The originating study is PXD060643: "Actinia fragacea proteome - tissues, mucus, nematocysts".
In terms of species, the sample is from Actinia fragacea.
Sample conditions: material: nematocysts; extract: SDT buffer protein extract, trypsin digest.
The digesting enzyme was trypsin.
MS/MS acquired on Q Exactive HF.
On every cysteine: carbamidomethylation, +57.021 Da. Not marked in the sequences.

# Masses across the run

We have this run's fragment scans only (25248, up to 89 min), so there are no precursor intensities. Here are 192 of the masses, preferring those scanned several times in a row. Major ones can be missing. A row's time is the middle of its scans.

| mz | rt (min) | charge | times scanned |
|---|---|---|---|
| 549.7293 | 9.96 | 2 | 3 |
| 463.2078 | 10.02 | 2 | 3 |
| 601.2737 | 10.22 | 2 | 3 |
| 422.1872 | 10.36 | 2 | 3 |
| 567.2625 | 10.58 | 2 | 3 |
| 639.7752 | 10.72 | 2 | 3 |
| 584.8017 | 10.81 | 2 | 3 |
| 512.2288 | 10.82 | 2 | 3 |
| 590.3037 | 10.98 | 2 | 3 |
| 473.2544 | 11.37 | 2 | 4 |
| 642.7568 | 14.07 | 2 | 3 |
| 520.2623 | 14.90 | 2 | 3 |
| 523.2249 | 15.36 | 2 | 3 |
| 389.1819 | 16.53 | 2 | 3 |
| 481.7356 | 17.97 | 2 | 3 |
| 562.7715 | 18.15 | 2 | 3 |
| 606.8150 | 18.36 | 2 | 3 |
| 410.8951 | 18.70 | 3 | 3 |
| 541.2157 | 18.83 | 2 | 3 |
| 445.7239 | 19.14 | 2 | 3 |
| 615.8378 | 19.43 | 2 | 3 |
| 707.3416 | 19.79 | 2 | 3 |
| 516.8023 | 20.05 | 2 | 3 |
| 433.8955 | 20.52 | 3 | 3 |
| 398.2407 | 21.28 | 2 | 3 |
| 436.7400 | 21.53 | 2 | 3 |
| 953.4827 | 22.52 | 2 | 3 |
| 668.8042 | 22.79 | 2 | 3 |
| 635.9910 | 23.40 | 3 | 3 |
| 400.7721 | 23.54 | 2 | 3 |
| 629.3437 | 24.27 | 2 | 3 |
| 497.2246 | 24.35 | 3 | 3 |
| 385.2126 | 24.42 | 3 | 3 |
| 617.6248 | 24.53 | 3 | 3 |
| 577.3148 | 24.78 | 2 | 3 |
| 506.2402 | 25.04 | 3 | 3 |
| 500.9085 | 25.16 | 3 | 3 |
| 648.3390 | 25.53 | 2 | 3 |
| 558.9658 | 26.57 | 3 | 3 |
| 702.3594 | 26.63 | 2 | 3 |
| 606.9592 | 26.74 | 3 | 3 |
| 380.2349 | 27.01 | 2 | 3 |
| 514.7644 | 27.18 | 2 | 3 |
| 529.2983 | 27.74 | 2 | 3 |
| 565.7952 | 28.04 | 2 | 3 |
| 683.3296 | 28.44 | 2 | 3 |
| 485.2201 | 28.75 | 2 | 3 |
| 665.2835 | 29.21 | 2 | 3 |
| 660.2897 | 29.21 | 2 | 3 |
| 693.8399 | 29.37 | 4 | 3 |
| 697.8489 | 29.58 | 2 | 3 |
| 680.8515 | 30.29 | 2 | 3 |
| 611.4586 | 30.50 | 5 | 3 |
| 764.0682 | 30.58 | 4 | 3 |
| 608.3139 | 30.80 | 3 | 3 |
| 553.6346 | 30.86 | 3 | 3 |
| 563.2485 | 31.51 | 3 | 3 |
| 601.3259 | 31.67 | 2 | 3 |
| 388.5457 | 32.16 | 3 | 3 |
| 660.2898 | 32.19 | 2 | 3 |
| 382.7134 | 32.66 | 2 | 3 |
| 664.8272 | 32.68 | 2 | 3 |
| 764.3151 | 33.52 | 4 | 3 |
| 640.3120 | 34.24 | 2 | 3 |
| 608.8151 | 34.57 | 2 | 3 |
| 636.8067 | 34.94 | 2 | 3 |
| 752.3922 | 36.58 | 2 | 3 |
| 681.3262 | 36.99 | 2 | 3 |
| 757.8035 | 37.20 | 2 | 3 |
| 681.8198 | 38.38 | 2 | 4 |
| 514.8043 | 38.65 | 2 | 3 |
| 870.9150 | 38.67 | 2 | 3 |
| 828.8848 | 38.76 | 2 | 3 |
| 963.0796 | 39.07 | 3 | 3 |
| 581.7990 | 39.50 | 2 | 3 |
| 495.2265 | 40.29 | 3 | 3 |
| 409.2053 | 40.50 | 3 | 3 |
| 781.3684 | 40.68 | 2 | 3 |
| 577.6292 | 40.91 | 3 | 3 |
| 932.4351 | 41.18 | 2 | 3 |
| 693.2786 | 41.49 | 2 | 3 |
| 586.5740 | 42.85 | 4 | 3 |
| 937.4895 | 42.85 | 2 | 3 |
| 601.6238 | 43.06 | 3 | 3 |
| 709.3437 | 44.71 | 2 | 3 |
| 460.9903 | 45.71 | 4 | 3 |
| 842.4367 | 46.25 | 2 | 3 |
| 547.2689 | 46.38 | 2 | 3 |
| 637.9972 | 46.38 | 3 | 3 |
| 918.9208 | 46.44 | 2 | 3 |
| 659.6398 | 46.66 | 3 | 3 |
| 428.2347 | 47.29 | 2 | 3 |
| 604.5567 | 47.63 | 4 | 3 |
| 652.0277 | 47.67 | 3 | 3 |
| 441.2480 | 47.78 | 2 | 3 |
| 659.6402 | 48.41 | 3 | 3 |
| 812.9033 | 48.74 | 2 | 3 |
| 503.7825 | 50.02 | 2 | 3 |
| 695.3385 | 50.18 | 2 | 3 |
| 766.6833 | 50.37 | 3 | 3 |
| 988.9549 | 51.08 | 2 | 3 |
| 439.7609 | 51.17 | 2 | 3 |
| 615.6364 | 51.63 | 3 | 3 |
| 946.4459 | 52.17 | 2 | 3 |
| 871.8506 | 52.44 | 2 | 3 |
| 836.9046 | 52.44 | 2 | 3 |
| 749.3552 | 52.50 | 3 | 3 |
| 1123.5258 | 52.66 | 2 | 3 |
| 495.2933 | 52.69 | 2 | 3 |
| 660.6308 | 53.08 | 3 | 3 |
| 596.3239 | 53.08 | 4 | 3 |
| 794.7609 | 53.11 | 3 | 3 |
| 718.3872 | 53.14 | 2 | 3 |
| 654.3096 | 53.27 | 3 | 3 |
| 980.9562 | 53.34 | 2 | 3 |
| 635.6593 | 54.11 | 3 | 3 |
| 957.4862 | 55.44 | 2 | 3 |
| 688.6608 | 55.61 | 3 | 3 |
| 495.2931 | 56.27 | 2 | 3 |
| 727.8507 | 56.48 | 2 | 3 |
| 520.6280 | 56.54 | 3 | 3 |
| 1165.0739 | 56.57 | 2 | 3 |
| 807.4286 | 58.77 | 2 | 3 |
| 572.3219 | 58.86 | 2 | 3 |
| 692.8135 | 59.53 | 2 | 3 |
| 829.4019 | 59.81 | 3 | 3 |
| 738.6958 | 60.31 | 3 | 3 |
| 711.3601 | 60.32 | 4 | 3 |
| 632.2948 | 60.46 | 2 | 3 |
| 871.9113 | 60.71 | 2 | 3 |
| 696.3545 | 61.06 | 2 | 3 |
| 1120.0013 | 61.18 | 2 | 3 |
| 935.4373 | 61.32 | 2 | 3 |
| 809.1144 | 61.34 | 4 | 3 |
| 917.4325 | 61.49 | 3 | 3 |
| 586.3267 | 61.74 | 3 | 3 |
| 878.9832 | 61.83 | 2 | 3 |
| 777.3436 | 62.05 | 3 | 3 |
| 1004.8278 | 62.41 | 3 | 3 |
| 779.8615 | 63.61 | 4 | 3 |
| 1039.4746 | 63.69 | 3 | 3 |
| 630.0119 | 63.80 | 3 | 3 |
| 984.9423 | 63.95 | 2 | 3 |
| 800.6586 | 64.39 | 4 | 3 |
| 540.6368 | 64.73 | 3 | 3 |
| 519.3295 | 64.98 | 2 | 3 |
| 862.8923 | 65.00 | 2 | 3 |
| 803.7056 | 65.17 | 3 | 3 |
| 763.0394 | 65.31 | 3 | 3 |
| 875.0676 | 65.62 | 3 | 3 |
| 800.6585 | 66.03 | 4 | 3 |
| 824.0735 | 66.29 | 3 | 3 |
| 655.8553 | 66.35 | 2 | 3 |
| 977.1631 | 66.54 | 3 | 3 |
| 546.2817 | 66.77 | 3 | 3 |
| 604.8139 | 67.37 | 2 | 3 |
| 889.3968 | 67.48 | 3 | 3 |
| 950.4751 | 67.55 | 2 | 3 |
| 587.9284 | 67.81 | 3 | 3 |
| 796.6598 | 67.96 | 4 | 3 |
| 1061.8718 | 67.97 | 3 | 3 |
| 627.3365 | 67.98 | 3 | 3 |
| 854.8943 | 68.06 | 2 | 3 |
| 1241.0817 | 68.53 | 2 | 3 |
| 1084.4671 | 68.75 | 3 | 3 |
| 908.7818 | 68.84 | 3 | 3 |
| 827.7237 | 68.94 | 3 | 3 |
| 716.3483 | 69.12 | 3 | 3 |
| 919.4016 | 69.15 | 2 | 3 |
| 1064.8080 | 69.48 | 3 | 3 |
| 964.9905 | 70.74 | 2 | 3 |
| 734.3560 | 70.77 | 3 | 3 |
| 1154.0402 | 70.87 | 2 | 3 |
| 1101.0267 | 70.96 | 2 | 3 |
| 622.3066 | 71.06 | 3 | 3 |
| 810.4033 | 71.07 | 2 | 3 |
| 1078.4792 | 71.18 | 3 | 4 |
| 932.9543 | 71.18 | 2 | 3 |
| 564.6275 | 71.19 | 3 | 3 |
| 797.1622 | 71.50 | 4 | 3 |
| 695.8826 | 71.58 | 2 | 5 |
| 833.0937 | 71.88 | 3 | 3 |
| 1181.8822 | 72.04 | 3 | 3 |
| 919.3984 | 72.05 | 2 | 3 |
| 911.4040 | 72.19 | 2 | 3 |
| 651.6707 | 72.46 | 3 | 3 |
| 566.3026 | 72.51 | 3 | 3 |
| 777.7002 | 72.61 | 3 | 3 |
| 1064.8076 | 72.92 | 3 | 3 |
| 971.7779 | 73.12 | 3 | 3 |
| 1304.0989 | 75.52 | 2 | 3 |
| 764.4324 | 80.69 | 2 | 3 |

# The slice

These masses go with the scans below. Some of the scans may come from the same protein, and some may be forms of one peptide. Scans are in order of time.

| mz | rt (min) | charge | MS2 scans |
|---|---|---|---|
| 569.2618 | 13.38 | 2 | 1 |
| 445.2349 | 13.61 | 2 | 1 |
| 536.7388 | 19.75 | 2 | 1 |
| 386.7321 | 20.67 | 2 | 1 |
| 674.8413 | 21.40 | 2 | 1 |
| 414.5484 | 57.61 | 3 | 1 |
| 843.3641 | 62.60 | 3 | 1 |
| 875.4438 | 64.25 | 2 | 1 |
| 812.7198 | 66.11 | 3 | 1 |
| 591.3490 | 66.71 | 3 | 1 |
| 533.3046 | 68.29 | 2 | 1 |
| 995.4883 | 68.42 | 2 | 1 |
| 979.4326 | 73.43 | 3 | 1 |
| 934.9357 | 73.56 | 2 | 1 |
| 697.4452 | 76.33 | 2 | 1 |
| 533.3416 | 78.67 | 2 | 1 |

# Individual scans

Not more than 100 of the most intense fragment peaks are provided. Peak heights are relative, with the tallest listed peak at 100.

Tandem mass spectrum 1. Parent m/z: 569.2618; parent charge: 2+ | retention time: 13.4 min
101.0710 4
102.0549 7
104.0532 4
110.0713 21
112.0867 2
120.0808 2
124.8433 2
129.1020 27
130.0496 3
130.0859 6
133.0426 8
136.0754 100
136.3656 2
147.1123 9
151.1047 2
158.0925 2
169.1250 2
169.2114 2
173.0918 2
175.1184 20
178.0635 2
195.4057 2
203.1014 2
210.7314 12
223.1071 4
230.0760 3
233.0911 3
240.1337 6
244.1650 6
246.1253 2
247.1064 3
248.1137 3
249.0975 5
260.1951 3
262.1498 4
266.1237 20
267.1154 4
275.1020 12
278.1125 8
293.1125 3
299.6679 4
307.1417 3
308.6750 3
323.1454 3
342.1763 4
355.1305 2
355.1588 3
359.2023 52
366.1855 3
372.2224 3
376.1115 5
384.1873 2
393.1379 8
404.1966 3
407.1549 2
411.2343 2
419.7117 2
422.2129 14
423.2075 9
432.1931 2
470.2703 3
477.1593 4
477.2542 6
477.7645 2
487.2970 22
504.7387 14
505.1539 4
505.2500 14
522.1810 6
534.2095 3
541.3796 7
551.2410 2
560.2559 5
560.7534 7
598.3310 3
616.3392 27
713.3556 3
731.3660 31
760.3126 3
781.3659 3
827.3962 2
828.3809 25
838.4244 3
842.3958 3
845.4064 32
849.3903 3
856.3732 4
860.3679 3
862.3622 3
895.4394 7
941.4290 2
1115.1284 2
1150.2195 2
Top candidate: [Acetyl]-SYNDEKPSR
Chance of being right: 99%
Assigned peaks: 175.12 [y1], 262.15 [y2], 359.20 [y3], 487.30 [y4], 616.34 [y5], 308.68 [y5++], 731.37 [y6], 366.19 [y6++], 845.41 [y7], 423.21 [y7++], 504.74 [y8++], 130.05 [b1], 293.11 [b2], 407.15 [b3], 522.18 [b4], 158.09 [y1-NH3], 342.18 [y3-NH3], 470.27 [y4-NH3], 598.33 [y5-H2O], 299.67 [y5-H2O++], 713.36 [y6-H2O], 827.40 [y7-H2O], 828.38 [y7-NH3], 275.10 [b2-H2O], 505.15 [b4-NH3], 102.05 [a1], 560.26 [prec-H2O++], 230.08 [internal-ND], 278.11 [internal-YN], 393.14 [internal-YND], 112.09 [immonium R-NH3], 136.08 [immonium Y], 560.75 [prec-H2O++ 13C]

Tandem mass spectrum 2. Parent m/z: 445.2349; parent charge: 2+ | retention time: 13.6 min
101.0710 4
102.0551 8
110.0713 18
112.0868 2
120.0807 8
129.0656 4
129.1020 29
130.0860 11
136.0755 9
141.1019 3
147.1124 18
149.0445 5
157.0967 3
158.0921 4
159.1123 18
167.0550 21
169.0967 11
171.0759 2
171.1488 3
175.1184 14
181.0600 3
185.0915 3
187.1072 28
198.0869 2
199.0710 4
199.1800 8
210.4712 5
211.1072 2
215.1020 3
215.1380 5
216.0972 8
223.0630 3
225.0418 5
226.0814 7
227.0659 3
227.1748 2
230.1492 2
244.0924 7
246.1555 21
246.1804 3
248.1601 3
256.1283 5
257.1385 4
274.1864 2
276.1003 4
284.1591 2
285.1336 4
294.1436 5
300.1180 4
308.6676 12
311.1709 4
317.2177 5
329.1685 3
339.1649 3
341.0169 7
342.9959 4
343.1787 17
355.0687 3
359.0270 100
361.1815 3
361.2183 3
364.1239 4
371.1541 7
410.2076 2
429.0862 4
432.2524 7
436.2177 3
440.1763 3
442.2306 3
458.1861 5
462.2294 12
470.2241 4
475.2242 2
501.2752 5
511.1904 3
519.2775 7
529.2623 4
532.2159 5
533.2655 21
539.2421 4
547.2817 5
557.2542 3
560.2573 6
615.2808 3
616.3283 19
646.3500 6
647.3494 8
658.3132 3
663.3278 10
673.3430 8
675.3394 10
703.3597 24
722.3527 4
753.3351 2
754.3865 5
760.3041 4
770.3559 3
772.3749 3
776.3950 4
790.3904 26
Top candidate: VSSPSDAVK
Chance of being right: 99%
Assigned peaks: 147.11 [y1], 246.18 [y2], 317.22 [y3], 519.28 [y5], 616.33 [y6], 308.67 [y6++], 703.36 [y7], 790.39 [y8], 187.11 [b2], 129.10 [y1-H2O], 130.09 [y1-NH3], 343.18 [y7-H2O++], 772.37 [y8-H2O], 169.10 [b2-H2O], 256.13 [b3-H2O], 159.11 [a2], 300.12 [internal-PSD], 371.15 [internal-PSDA], 470.22 [internal-PSDAV]

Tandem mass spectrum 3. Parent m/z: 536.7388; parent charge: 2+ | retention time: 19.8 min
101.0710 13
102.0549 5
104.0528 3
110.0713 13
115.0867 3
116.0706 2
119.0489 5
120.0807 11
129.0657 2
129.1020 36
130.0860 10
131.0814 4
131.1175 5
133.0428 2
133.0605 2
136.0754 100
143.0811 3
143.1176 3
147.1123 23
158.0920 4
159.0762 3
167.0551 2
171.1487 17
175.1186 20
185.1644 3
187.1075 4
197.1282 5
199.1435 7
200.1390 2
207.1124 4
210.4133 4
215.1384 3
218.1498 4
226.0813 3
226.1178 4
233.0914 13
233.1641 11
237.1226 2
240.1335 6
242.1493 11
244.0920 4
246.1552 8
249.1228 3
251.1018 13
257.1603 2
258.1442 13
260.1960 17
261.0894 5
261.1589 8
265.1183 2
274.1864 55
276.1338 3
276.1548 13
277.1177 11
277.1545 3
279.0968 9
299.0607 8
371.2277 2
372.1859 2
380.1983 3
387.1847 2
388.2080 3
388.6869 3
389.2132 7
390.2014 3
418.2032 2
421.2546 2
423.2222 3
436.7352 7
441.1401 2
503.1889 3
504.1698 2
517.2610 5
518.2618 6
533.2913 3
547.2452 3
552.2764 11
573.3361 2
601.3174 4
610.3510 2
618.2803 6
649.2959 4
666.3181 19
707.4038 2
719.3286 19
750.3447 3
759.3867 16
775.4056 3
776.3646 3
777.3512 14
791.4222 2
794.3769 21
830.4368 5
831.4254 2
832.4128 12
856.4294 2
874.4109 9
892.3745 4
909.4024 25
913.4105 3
Top candidate: YDQNYDVR
Chance of being right: 99%
Assigned peaks: 175.12 [y1], 274.19 [y2], 389.21 [y3], 552.28 [y4], 666.32 [y5], 794.38 [y6], 909.40 [y7], 279.10 [b2], 158.09 [y1-NH3], 257.16 [y2-NH3], 372.19 [y3-NH3], 649.30 [y5-NH3], 776.36 [y6-H2O], 777.35 [y6-NH3], 388.69 [y6-H2O++], 892.37 [y7-NH3], 261.09 [b2-H2O], 503.19 [b4-H2O], 504.17 [b4-NH3], 251.10 [a2], 244.09 [internal-DQ], 101.07 [immonium Q], 136.08 [immonium Y]

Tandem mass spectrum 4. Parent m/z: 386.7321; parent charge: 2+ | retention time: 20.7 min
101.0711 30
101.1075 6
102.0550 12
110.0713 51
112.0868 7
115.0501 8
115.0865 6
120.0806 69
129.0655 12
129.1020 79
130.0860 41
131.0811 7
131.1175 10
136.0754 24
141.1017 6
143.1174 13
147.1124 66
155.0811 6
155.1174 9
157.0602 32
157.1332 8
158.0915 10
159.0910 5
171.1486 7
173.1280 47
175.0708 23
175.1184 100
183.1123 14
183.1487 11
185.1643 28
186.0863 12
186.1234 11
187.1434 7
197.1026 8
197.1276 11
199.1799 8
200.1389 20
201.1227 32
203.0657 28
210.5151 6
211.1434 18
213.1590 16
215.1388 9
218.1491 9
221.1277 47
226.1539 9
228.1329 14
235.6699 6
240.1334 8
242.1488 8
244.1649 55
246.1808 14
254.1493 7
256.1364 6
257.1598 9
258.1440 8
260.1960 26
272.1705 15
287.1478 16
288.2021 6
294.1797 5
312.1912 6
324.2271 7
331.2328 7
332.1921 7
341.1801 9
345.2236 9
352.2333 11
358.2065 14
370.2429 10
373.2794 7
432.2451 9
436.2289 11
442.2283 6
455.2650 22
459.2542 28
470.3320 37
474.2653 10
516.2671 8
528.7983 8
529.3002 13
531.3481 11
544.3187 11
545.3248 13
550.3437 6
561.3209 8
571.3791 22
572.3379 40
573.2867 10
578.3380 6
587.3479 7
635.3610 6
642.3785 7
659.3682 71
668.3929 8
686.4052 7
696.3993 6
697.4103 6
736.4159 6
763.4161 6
Top candidate: LSITNPK
Chance of being right: 99%
Assigned peaks: 147.11 [y1], 244.16 [y2], 358.21 [y3], 459.25 [y4], 572.34 [y5], 659.37 [y6], 201.12 [b2], 529.30 [b5], 129.10 [y1-H2O], 130.09 [y1-NH3], 226.15 [y2-H2O], 341.18 [y3-NH3], 442.23 [y4-NH3], 221.13 [y4-H2O++], 183.11 [b2-H2O], 173.13 [a2], 101.11 [immonium K]

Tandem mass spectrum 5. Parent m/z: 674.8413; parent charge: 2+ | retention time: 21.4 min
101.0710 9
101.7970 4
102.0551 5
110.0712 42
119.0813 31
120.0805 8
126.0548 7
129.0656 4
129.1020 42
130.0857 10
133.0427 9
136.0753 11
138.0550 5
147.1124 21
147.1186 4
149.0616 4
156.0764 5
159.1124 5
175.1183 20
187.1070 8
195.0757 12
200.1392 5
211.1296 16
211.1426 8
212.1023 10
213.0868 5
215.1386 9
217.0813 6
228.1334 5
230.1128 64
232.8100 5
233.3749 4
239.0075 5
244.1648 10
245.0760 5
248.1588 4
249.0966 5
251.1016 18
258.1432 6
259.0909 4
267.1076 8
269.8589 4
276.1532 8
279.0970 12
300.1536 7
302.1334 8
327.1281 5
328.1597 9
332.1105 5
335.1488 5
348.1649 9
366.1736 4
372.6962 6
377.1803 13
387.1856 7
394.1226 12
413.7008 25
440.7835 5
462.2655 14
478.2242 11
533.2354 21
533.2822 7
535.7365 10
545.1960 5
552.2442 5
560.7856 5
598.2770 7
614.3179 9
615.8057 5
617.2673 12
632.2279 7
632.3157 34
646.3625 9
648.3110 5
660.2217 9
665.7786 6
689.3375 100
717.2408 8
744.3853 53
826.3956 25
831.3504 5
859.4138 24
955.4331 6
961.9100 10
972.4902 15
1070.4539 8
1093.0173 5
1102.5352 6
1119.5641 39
Top candidate: TQFLDPNKEEK
Chance of being right: 99%
Assigned peaks: 147.11 [y1], 276.15 [y2], 744.39 [y6], 372.70 [y6++], 859.41 [y7], 972.49 [y8], 1119.56 [y9], 230.11 [b2], 377.18 [b3], 129.10 [y1-H2O], 130.09 [y1-NH3], 258.14 [y2-H2O], 387.19 [y3-H2O], 1102.54 [y9-NH3], 615.81 [y10-NH3++], 212.10 [b2-H2O], 213.09 [b2-NH3], 327.13 [internal-DPN], 598.28 [internal-PNKEE], 101.07 [immonium Q], 102.06 [immonium E], 120.08 [immonium F]

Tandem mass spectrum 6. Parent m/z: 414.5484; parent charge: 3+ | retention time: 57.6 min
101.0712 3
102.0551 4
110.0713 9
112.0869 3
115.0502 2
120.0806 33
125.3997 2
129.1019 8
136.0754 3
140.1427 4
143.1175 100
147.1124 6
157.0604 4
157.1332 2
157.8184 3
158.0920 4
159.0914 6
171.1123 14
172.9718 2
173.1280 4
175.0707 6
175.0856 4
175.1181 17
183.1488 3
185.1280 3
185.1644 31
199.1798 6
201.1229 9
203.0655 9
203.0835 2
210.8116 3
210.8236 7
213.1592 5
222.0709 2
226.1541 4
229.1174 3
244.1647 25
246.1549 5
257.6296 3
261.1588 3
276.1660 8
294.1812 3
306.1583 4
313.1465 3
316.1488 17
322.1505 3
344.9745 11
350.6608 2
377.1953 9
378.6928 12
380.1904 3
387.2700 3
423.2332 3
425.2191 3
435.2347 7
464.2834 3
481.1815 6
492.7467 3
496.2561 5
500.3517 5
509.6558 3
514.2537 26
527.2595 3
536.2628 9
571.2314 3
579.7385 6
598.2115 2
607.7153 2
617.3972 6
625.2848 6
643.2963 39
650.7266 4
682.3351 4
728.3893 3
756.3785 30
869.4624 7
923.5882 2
Top candidate: GISDIIEHMAR
Chance of being right: 99%
Assigned peaks: 175.12 [y1], 246.15 [y2], 377.20 [y3], 514.25 [y4], 257.63 [y4++], 643.30 [y5], 322.15 [y5++], 756.38 [y6], 378.69 [y6++], 869.46 [y7], 435.23 [y7++], 492.75 [y8++], 536.26 [y9++], 171.11 [b2], 158.09 [y1-NH3], 625.28 [y5-H2O], 313.15 [y5-H2O++], 527.26 [y9-H2O++], 143.12 [a2], 173.13 [internal-IS-CO], 175.07 [internal-SD-CO], 201.12 [internal-IS], 203.07 [internal-SD], 203.08 [internal-MA], 229.12 [internal-DI], 316.15 [internal-ISD], 380.19 [internal-IEH], 102.06 [immonium E], 110.07 [immonium H], 112.09 [immonium R-NH3]

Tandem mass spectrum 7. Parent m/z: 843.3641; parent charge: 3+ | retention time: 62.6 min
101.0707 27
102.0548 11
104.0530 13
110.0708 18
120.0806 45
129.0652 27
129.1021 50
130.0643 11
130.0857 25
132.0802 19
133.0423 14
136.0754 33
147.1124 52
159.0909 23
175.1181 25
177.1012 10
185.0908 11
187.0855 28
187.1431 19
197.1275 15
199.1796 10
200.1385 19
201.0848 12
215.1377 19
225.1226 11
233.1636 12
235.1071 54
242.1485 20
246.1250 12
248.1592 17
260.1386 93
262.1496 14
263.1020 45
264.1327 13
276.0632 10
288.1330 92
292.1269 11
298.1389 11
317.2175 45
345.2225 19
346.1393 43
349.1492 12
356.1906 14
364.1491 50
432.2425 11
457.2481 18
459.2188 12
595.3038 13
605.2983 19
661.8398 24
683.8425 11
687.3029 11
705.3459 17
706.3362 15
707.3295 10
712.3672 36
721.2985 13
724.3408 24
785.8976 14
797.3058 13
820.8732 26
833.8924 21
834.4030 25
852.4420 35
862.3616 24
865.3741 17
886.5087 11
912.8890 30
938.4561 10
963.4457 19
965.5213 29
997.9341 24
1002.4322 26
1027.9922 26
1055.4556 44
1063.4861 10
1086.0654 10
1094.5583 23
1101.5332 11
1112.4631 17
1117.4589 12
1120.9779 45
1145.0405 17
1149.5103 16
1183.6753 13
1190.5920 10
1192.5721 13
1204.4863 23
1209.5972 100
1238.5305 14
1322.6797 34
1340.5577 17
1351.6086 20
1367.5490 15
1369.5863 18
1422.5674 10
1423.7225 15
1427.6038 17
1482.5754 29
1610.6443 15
Top candidate: TWMDGLTLQDYSDHCSLNESR
Chance of being right: 99%
Assigned peaks: 175.12 [y1], 262.15 [y2], 705.35 [y6], 865.37 [y7], 1002.43 [y8], 1117.46 [y9], 1204.49 [y10], 1367.55 [y11], 1482.58 [y12], 1610.64 [y13], 862.36 [y14++], 912.89 [y15++], 997.93 [y17++], 1055.46 [y18++], 1120.98 [y19++], 288.13 [b2], 797.31 [y13-NH3++], 1112.46 [y19-NH3++], 260.14 [a2], 101.07 [immonium Q], 102.05 [immonium E], 104.05 [immonium M], 110.07 [immonium H], 133.04 [immonium C(cam)], 136.08 [immonium Y], 159.09 [immonium W]

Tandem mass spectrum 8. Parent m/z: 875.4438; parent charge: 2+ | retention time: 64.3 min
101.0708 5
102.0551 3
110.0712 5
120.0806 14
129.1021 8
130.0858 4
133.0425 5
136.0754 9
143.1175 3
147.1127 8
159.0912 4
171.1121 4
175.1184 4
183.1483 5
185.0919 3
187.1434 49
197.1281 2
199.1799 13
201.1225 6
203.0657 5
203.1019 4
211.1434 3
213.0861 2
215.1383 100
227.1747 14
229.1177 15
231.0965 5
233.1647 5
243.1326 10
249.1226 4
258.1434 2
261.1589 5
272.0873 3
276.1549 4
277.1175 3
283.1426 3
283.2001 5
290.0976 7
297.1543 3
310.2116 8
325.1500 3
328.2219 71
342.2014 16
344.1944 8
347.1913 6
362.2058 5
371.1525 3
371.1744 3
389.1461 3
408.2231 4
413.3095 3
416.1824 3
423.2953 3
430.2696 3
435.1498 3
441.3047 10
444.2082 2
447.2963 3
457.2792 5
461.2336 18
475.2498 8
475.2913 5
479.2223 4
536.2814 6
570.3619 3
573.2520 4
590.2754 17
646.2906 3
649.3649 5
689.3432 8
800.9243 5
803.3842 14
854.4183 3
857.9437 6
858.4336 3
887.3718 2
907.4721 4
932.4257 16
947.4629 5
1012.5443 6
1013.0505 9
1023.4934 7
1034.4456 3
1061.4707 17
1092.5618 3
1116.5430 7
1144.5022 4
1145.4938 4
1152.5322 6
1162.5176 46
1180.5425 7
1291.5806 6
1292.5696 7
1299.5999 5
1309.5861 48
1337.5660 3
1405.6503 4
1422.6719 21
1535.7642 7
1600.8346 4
Top candidate: TLLLFTEENVENAEK
Chance of being right: 90%
Assigned peaks: 147.11 [y1], 276.15 [y2], 347.19 [y3], 461.23 [y4], 590.28 [y5], 689.34 [y6], 803.38 [y7], 932.43 [y8], 1061.47 [y9], 1162.52 [y10], 1309.59 [y11], 1422.67 [y12], 1535.76 [y13], 215.14 [b2], 328.22 [b3], 441.30 [b4], 129.10 [y1-H2O], 130.09 [y1-NH3], 258.14 [y2-H2O], 444.21 [y4-NH3], 573.25 [y5-NH3], 1144.50 [y10-H2O], 1145.49 [y10-NH3], 1291.58 [y11-H2O], 1292.57 [y11-NH3], 646.29 [y11-H2O++], 1405.65 [y12-NH3], 197.13 [b2-H2O], 310.21 [b3-H2O], 423.30 [b4-H2O], 570.36 [b5-H2O], 187.14 [a2], 413.31 [a4], 199.18 [internal-LL-CO], 201.12 [internal-VE-CO], 203.10 [internal-TE-CO], 213.09 [internal-TE-H2O], 227.17 [internal-LL], 229.12 [internal-VE], 231.10 [internal-TE], 233.16 [internal-LF-CO], 249.12 [internal-FT], 261.16 [internal-LF], 344.19 [internal-LFT-H2O], 362.21 [internal-LFT], 475.29 [internal-LLFT], 102.06 [immonium E], 120.08 [immonium F]

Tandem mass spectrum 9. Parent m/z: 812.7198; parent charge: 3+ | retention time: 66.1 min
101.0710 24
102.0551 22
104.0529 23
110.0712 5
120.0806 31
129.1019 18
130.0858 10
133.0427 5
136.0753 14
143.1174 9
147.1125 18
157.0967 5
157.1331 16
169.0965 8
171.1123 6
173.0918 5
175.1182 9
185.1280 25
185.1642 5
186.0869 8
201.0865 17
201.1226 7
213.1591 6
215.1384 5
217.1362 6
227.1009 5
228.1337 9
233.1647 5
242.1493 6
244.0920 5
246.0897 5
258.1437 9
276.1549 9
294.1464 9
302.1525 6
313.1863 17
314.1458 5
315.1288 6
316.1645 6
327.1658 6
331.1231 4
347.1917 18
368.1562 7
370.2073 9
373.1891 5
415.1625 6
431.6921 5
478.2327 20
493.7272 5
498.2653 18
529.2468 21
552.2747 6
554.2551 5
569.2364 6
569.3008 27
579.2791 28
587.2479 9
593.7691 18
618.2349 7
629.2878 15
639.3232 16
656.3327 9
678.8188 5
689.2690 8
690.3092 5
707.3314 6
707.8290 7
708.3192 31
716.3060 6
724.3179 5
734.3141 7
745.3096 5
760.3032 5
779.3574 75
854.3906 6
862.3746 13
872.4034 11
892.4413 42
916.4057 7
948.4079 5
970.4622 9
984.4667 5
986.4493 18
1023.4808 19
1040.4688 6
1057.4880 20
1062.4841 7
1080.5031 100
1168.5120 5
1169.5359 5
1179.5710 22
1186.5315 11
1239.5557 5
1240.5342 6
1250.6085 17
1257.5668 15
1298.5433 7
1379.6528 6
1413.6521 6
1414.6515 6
Top candidate: ALQGQASSENAEAVGMLAETMAEK
Chance of being right: 99%
Assigned peaks: 147.11 [y1], 276.15 [y2], 347.19 [y3], 478.23 [y4], 579.28 [y5], 708.32 [y6], 779.36 [y7], 892.44 [y8], 1023.48 [y9], 1080.50 [y10], 1179.57 [y11], 1250.61 [y12], 1379.65 [y13], 1062.48 [y21++], 185.13 [b2], 313.19 [b3], 370.21 [b4], 498.27 [b5], 569.30 [b6], 656.33 [b7], 872.40 [b9], 986.45 [b10], 1057.49 [b11], 1186.53 [b12], 1257.57 [b13], 1413.65 [b15], 129.10 [y1-H2O], 130.09 [y1-NH3], 258.14 [y2-H2O], 690.31 [y6-H2O], 552.27 [b6-NH3], 854.39 [b9-H2O], 1040.47 [b11-NH3], 1168.51 [b12-H2O], 1239.56 [b13-H2O], 1240.53 [b13-NH3], 157.13 [a2], 143.12 [internal-AV-CO], 157.10 [internal-VG], 171.11 [internal-AV], 173.09 [internal-AE-CO], 186.09 [internal-QG], 201.09 [internal-AE], 228.13 [internal-AVG], 242.15 [internal-LQ], 244.09 [internal-EN], 302.15 [internal-GML], 314.15 [internal-QGQ], 315.13 [internal-ENA], 331.12 [internal-SEN], 373.19 [internal-GMLA], 101.07 [immonium Q], 102.06 [immonium E], 104.05 [immonium M], 1414.65 [b15 13C]

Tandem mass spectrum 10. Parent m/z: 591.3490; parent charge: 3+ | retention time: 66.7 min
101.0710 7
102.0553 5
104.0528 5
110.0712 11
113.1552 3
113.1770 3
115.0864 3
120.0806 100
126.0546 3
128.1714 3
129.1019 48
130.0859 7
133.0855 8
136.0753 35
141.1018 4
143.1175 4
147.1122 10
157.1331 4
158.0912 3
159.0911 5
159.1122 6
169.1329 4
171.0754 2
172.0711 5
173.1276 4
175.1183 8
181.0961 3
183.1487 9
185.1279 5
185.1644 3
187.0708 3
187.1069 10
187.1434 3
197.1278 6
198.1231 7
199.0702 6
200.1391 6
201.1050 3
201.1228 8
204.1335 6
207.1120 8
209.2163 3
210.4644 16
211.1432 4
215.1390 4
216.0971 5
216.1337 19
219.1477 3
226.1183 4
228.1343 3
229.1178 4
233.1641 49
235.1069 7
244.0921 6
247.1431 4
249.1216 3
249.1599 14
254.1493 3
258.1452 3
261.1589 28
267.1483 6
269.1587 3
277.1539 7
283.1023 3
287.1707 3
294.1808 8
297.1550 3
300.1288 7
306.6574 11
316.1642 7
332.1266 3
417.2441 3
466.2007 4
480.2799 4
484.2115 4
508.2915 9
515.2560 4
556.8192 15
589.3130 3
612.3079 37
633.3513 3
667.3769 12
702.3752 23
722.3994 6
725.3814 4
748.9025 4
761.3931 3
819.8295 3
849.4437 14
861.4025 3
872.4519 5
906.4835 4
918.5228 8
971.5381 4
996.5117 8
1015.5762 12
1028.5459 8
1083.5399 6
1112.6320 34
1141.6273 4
Top candidate: IFLASKPPPVIESVFK
Chance of being right: 99%
Assigned peaks: 147.11 [y1], 294.18 [y2], 197.13 [y3++], 480.28 [y4], 722.40 [y6], 918.52 [y8], 1015.58 [y9], 508.29 [y9++], 1112.63 [y10], 556.82 [y10++], 261.16 [b2], 129.10 [y1-H2O], 130.09 [y1-NH3], 277.15 [y2-NH3], 233.16 [a2], 269.16 [internal-ASK-H2O], 287.17 [internal-ASK], 102.06 [immonium E], 120.08 [immonium F]

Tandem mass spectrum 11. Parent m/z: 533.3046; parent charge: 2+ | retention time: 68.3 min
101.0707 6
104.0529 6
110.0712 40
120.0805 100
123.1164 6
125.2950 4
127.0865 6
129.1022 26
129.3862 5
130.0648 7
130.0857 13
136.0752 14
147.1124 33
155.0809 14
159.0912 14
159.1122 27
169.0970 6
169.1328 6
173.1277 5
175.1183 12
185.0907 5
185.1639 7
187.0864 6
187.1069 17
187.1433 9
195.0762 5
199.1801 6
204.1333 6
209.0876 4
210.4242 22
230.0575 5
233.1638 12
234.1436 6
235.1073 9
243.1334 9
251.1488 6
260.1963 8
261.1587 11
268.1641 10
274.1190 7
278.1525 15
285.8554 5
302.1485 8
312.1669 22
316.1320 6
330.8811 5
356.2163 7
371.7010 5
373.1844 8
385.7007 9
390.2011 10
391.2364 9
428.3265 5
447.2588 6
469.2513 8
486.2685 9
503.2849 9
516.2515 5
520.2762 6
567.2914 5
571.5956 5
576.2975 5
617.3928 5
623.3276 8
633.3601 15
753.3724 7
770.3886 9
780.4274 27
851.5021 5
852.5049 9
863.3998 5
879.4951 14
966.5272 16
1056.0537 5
Top candidate: VSVFLELMK
Chance of being right: 99%
Assigned peaks: 147.11 [y1], 278.15 [y2], 391.24 [y3], 520.28 [y4], 633.36 [y5], 780.43 [y6], 879.50 [y7], 966.53 [y8], 187.11 [b2], 129.10 [y1-H2O], 130.09 [y1-NH3], 169.10 [b2-H2O], 268.16 [b3-H2O], 159.11 [a2], 356.22 [internal-LEL], 390.20 [internal-FLE], 447.26 [internal-SVFL], 503.28 [internal-FLEL], 104.05 [immonium M], 120.08 [immonium F]

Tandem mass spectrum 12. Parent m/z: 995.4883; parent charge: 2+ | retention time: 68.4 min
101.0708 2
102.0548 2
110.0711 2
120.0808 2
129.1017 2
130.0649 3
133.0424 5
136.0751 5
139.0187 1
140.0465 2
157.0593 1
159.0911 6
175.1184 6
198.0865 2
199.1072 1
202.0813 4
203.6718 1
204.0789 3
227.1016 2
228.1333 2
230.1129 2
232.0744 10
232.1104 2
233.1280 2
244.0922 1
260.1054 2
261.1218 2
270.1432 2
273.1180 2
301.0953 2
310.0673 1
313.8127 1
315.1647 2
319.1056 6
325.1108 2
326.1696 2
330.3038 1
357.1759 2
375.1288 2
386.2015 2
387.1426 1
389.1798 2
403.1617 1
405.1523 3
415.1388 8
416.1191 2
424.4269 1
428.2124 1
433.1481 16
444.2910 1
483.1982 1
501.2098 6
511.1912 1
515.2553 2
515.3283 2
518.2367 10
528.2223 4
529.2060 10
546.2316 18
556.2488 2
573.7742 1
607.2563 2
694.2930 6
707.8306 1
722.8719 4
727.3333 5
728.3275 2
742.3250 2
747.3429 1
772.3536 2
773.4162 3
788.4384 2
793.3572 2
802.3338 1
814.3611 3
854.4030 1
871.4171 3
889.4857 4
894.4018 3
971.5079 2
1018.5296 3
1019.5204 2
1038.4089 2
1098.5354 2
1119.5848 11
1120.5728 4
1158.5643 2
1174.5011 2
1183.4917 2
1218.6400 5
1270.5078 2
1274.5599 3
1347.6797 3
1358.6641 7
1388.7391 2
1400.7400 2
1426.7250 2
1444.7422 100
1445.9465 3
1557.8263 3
Top candidate: CASNIPEVTETCLAGLVR
Chance of being right: 99%
Assigned peaks: 175.12 [y1], 444.29 [y4], 515.33 [y5], 788.44 [y7], 889.49 [y8], 1018.53 [y9], 1119.58 [y10], 1218.64 [y11], 1347.68 [y12], 1444.74 [y13], 722.87 [y13++], 1557.83 [y14], 232.07 [b2], 319.11 [b3], 433.15 [b4], 546.23 [b5], 1426.73 [y13-H2O], 301.10 [b3-H2O], 415.14 [b4-H2O], 416.12 [b4-NH3], 528.22 [b5-H2O], 529.21 [b5-NH3], 133.04 [a1], 204.08 [a2], 405.15 [a4], 518.24 [a5], 199.11 [internal-PE-CO], 202.08 [internal-SN], 227.10 [internal-PE], 228.13 [internal-NI], 273.12 [internal-ASN], 315.16 [internal-SNI], 326.17 [internal-PEV], 386.20 [internal-ASNI], 102.05 [immonium E]

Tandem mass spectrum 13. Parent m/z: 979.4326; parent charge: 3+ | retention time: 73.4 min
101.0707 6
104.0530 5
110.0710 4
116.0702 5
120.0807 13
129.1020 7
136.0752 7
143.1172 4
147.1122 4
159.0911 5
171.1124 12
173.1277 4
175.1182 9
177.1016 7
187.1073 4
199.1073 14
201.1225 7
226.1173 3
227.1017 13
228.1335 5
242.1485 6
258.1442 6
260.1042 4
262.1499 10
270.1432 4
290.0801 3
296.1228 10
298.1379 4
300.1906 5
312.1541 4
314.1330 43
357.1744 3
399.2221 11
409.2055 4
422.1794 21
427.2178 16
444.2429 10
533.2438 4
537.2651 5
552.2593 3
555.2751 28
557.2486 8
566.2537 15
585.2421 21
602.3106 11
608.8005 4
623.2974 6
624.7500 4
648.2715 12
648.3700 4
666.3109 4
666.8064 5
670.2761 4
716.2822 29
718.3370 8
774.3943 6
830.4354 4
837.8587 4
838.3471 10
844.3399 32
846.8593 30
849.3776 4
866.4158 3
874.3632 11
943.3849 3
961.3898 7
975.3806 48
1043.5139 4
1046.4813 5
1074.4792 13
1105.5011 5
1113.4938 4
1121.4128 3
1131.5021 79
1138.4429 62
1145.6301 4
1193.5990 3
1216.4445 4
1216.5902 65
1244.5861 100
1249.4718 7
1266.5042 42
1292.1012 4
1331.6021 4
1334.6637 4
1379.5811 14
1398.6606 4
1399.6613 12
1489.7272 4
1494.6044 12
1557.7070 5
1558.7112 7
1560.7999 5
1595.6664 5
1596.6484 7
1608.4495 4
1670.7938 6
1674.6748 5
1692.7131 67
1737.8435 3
Top candidate: GFGDRDPESLGIPTDLQYMQMYCSR
Chance of being right: 90%
Assigned peaks: 175.12 [y1], 262.15 [y2], 422.18 [y3], 585.24 [y4], 716.28 [y5], 844.34 [y6], 975.38 [y7], 1138.44 [y8], 1266.50 [y9], 1379.58 [y10], 1494.60 [y11], 1595.67 [y12], 1692.71 [y13], 846.86 [y13++], 533.24 [b5], 648.27 [b6], 874.36 [b8], 961.39 [b9], 1074.48 [b10], 1131.50 [b11], 566.25 [b11++], 1244.59 [b12], 1557.71 [b15], 1670.79 [b16], 1121.41 [y8-NH3], 1249.47 [y9-NH3], 624.75 [y9-H2O++], 837.86 [y13-H2O++], 838.35 [y13-NH3++], 943.38 [b9-H2O], 1113.49 [b11-H2O], 557.25 [b11-H2O++], 177.10 [a2], 1046.48 [a10], 1216.59 [a12], 143.12 [internal-LG-CO], 171.11 [internal-LG], 173.13 [internal-SL-CO], 199.11 [internal-PT], 201.12 [internal-SL], 227.10 [internal-PE], 242.15 [internal-LQ], 258.14 [internal-SLG], 260.10 [internal-MQ], 296.12 [internal-PES-H2O], 314.13 [internal-PES], 357.17 [internal-DLQ], 427.22 [internal-PESL], 555.28 [internal-PTDLQ], 718.34 [internal-PTDLQY], 101.07 [immonium Q], 104.05 [immonium M], 120.08 [immonium F], 136.08 [immonium Y], 1558.71 [b15 13C]

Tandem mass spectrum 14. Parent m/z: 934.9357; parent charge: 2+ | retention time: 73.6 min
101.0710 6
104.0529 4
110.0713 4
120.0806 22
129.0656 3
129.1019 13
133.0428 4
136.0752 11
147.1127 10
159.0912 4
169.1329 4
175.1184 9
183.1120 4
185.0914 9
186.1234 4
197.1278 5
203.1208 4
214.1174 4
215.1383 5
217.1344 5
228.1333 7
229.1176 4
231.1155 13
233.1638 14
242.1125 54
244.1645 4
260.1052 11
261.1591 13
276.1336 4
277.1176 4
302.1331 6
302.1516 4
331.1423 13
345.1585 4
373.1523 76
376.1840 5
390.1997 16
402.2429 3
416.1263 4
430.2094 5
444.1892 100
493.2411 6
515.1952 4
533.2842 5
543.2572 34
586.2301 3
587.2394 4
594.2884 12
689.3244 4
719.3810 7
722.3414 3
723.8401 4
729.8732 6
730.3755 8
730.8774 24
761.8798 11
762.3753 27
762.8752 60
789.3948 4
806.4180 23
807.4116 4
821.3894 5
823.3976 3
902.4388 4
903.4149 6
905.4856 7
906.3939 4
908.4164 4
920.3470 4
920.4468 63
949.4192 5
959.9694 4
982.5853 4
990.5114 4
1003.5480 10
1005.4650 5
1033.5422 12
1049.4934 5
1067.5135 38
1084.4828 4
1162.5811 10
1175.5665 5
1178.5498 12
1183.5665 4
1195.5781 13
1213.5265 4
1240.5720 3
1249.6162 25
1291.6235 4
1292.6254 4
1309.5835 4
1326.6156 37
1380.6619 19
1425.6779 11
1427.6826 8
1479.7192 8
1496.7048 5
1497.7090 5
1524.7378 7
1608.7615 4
Top candidate: [Acetyl]-AAGMAVMQFPTQTNTMK
Chance of being right: 99%
Assigned peaks: 147.11 [y1], 493.24 [y4], 594.29 [y5], 722.34 [y6], 823.40 [y7], 920.45 [y8], 1067.51 [y9], 1195.58 [y10], 1326.62 [y11], 1425.68 [y12], 1496.70 [y13], 185.09 [b2], 242.11 [b3], 373.15 [b4], 444.19 [b5], 543.26 [b6], 949.42 [b9], 129.10 [y1-H2O], 902.44 [y8-H2O], 903.41 [y8-NH3], 1178.55 [y10-NH3], 1309.58 [y11-NH3], 214.12 [a3], 345.16 [a4], 129.07 [internal-AG], 203.12 [internal-VM-CO], 231.12 [internal-VM], 260.11 [internal-MQ], 276.13 [internal-QF], 302.15 [internal-MAV], 331.14 [internal-AGMA], 430.21 [internal-AVMQ], 101.07 [immonium Q], 104.05 [immonium M], 120.08 [immonium F], 1497.71 [y13 13C]

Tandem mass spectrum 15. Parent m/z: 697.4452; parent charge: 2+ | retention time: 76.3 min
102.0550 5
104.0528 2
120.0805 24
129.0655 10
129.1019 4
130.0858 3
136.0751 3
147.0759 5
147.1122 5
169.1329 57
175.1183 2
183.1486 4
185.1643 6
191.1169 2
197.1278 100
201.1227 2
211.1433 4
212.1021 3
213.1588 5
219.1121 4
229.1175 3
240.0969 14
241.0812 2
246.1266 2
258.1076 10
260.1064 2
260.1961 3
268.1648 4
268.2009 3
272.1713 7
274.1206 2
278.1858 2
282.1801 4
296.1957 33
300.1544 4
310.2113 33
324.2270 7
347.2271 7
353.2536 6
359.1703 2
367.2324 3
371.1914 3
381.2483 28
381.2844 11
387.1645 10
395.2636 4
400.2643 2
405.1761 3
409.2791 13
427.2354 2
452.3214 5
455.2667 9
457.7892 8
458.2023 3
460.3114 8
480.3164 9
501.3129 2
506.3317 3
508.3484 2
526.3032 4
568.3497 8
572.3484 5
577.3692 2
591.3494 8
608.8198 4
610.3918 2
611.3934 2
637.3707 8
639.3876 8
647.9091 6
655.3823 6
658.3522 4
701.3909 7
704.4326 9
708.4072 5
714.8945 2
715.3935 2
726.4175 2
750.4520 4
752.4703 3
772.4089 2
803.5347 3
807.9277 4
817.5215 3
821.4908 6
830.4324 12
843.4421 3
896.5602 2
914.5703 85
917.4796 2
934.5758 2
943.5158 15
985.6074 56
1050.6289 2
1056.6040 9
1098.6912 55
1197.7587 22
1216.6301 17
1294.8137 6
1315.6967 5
Top candidate: VPVIAPILMLSIK
Chance of being right: 99%
Assigned peaks: 147.11 [y1], 260.20 [y2], 347.23 [y3], 460.31 [y4], 591.35 [y5], 704.43 [y6], 817.52 [y7], 914.57 [y8], 457.79 [y8++], 985.61 [y9], 1098.69 [y10], 1197.76 [y11], 1294.81 [y12], 647.91 [y12++], 197.13 [b2], 296.20 [b3], 409.28 [b4], 480.32 [b5], 577.37 [b6], 803.53 [b8], 934.58 [b9], 129.10 [y1-H2O], 130.09 [y1-NH3], 896.56 [y8-H2O], 278.19 [b3-H2O], 169.13 [a2], 268.20 [a3], 381.28 [a4], 452.32 [a5], 183.15 [internal-PI-CO], 185.16 [internal-VI-CO], 201.12 [internal-LS], 211.14 [internal-PI], 213.16 [internal-VI], 282.18 [internal-IAP], 310.21 [internal-PVI], 324.23 [internal-PIL], 381.25 [internal-PVIA], 395.26 [internal-IAPI], 455.27 [internal-PILM], 568.35 [internal-PILML], 655.38 [internal-PILMLS], 104.05 [immonium M]
Looks chimeric with: EQFAADLVCLLEEATKPR [z=3] - 175.12 [y1], 258.11 [b2], 272.17 [y2], 400.26 [y3], 405.18 [b3], 501.31 [y4], 572.35 [y5], 701.39 [y6], 830.43 [y7], 943.52 [y8], 1056.60 [y9], 1216.63 [y10], 1315.70 [y11]

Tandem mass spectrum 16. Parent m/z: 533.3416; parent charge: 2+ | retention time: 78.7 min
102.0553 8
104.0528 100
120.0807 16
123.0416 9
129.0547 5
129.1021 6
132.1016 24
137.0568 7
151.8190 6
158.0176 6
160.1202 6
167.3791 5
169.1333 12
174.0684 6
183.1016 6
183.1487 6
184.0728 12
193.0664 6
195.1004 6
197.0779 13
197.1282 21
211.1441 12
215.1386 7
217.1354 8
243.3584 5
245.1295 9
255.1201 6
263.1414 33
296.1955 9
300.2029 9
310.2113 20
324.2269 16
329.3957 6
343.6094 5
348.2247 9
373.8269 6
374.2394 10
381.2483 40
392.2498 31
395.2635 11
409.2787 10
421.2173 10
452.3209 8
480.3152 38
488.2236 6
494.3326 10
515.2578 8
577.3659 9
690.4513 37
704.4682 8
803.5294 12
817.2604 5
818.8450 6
Compared with scan 15, the neutral mass is about 328.21 Da lighter. The peaks in common include that scan's b2, b3, b4, b5, b6 and b8. Shifted by that mass: scan 15's y4 to 132.10 (y1 here), y5 to 263.14 (y2 here).
Top candidate: VPVIAPILML
Chance of being right: 99%
Assigned peaks: 132.10 [y1], 263.14 [y2], 197.13 [b2], 296.20 [b3], 409.28 [b4], 480.32 [b5], 577.37 [b6], 690.45 [b7], 803.53 [b8], 245.13 [y2-H2O], 169.13 [a2], 452.32 [a5], 183.15 [internal-PI-CO], 211.14 [internal-PI], 310.21 [internal-PVI], 324.23 [internal-PIL], 381.25 [internal-PVIA], 395.26 [internal-IAPI], 104.05 [immonium M]

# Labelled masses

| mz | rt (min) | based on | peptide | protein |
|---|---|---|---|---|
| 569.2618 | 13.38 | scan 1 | [Acetyl]-SYNDEKPSR | AP-3 complex subunit beta (A0A6P8IGS1) |
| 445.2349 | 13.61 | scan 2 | VSSPSDAVK | Acyl-CoA dehydrogenase family member 10-like (A0A6P8HTJ2) |
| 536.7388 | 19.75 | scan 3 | YDQNYDVR | AP-3 complex subunit beta (A0A6P8IGS1) |
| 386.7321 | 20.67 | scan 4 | LSITNPK | AP-3 complex subunit beta (A0A6P8IGS1) |
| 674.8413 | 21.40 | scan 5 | TQFLDPNKEEK | AP-3 complex subunit beta (A0A6P8IGS1) |
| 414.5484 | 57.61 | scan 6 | GISDIIEHMAR | AP-3 complex subunit beta (A0A6P8IGS1) |
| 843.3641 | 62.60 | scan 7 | TWMDGLTLQDYSDHCSLNESR | 26S proteasome non-ATPase regulatory subunit 14 (A0A6P8HUW6) |
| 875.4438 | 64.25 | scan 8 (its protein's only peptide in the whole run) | TLLLFTEENVENAEK | Uncharacterized protein LOC116296024 (A0A6P8I4L3) (rests on one peptide) |
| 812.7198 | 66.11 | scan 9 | ALQGQASSENAEAVGMLAETMAEK | Acyl-CoA dehydrogenase family member 10-like (A0A6P8HTJ2) |
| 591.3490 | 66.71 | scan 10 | IFLASKPPPVIESVFK | AP-3 complex subunit beta (A0A6P8IGS1) |
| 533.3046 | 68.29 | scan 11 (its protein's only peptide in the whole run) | VSVFLELMK | Serrate RNA effector molecule homolog isoform X1 (A0A6P8HFQ9) (rests on one peptide) |
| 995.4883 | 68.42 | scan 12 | CASNIPEVTETCLAGLVR | AP-3 complex subunit beta (A0A6P8IGS1) |
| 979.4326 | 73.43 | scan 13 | GFGDRDPESLGIPTDLQYMQMYCSR | Acyl-CoA dehydrogenase family member 10-like (A0A6P8HTJ2) |
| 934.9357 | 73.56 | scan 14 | [Acetyl]-AAGMAVMQFPTQTNTMK | 26S proteasome regulatory subunit 8 (A0A6P8IJ01) |
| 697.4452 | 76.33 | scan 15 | VPVIAPILMLSIK | AP-3 complex subunit beta (A0A6P8IGS1) |
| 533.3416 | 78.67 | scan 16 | VPVIAPILML | AP-3 complex subunit beta (A0A6P8IGS1) |

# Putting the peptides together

- Scans 1, 3, 4, 5, 6, 10, 12, 15 and 16: 9 peptides of AP-3 complex subunit beta (LOC116301072, A0A6P8IGS1, Actinia tenebrosa). These scans cover residues 2-10, 130-142, 240-250, 425-442, 469-479, 537-543, 558-565 and 591-606 of its 1067 residues.
- Scans 2, 9 and 13: 3 peptides of Acyl-CoA dehydrogenase family member 10-like (LOC116292790, A0A6P8HTJ2, Actinia tenebrosa). These scans cover residues 223-231, 507-531 and 562-585 of its 1032 residues.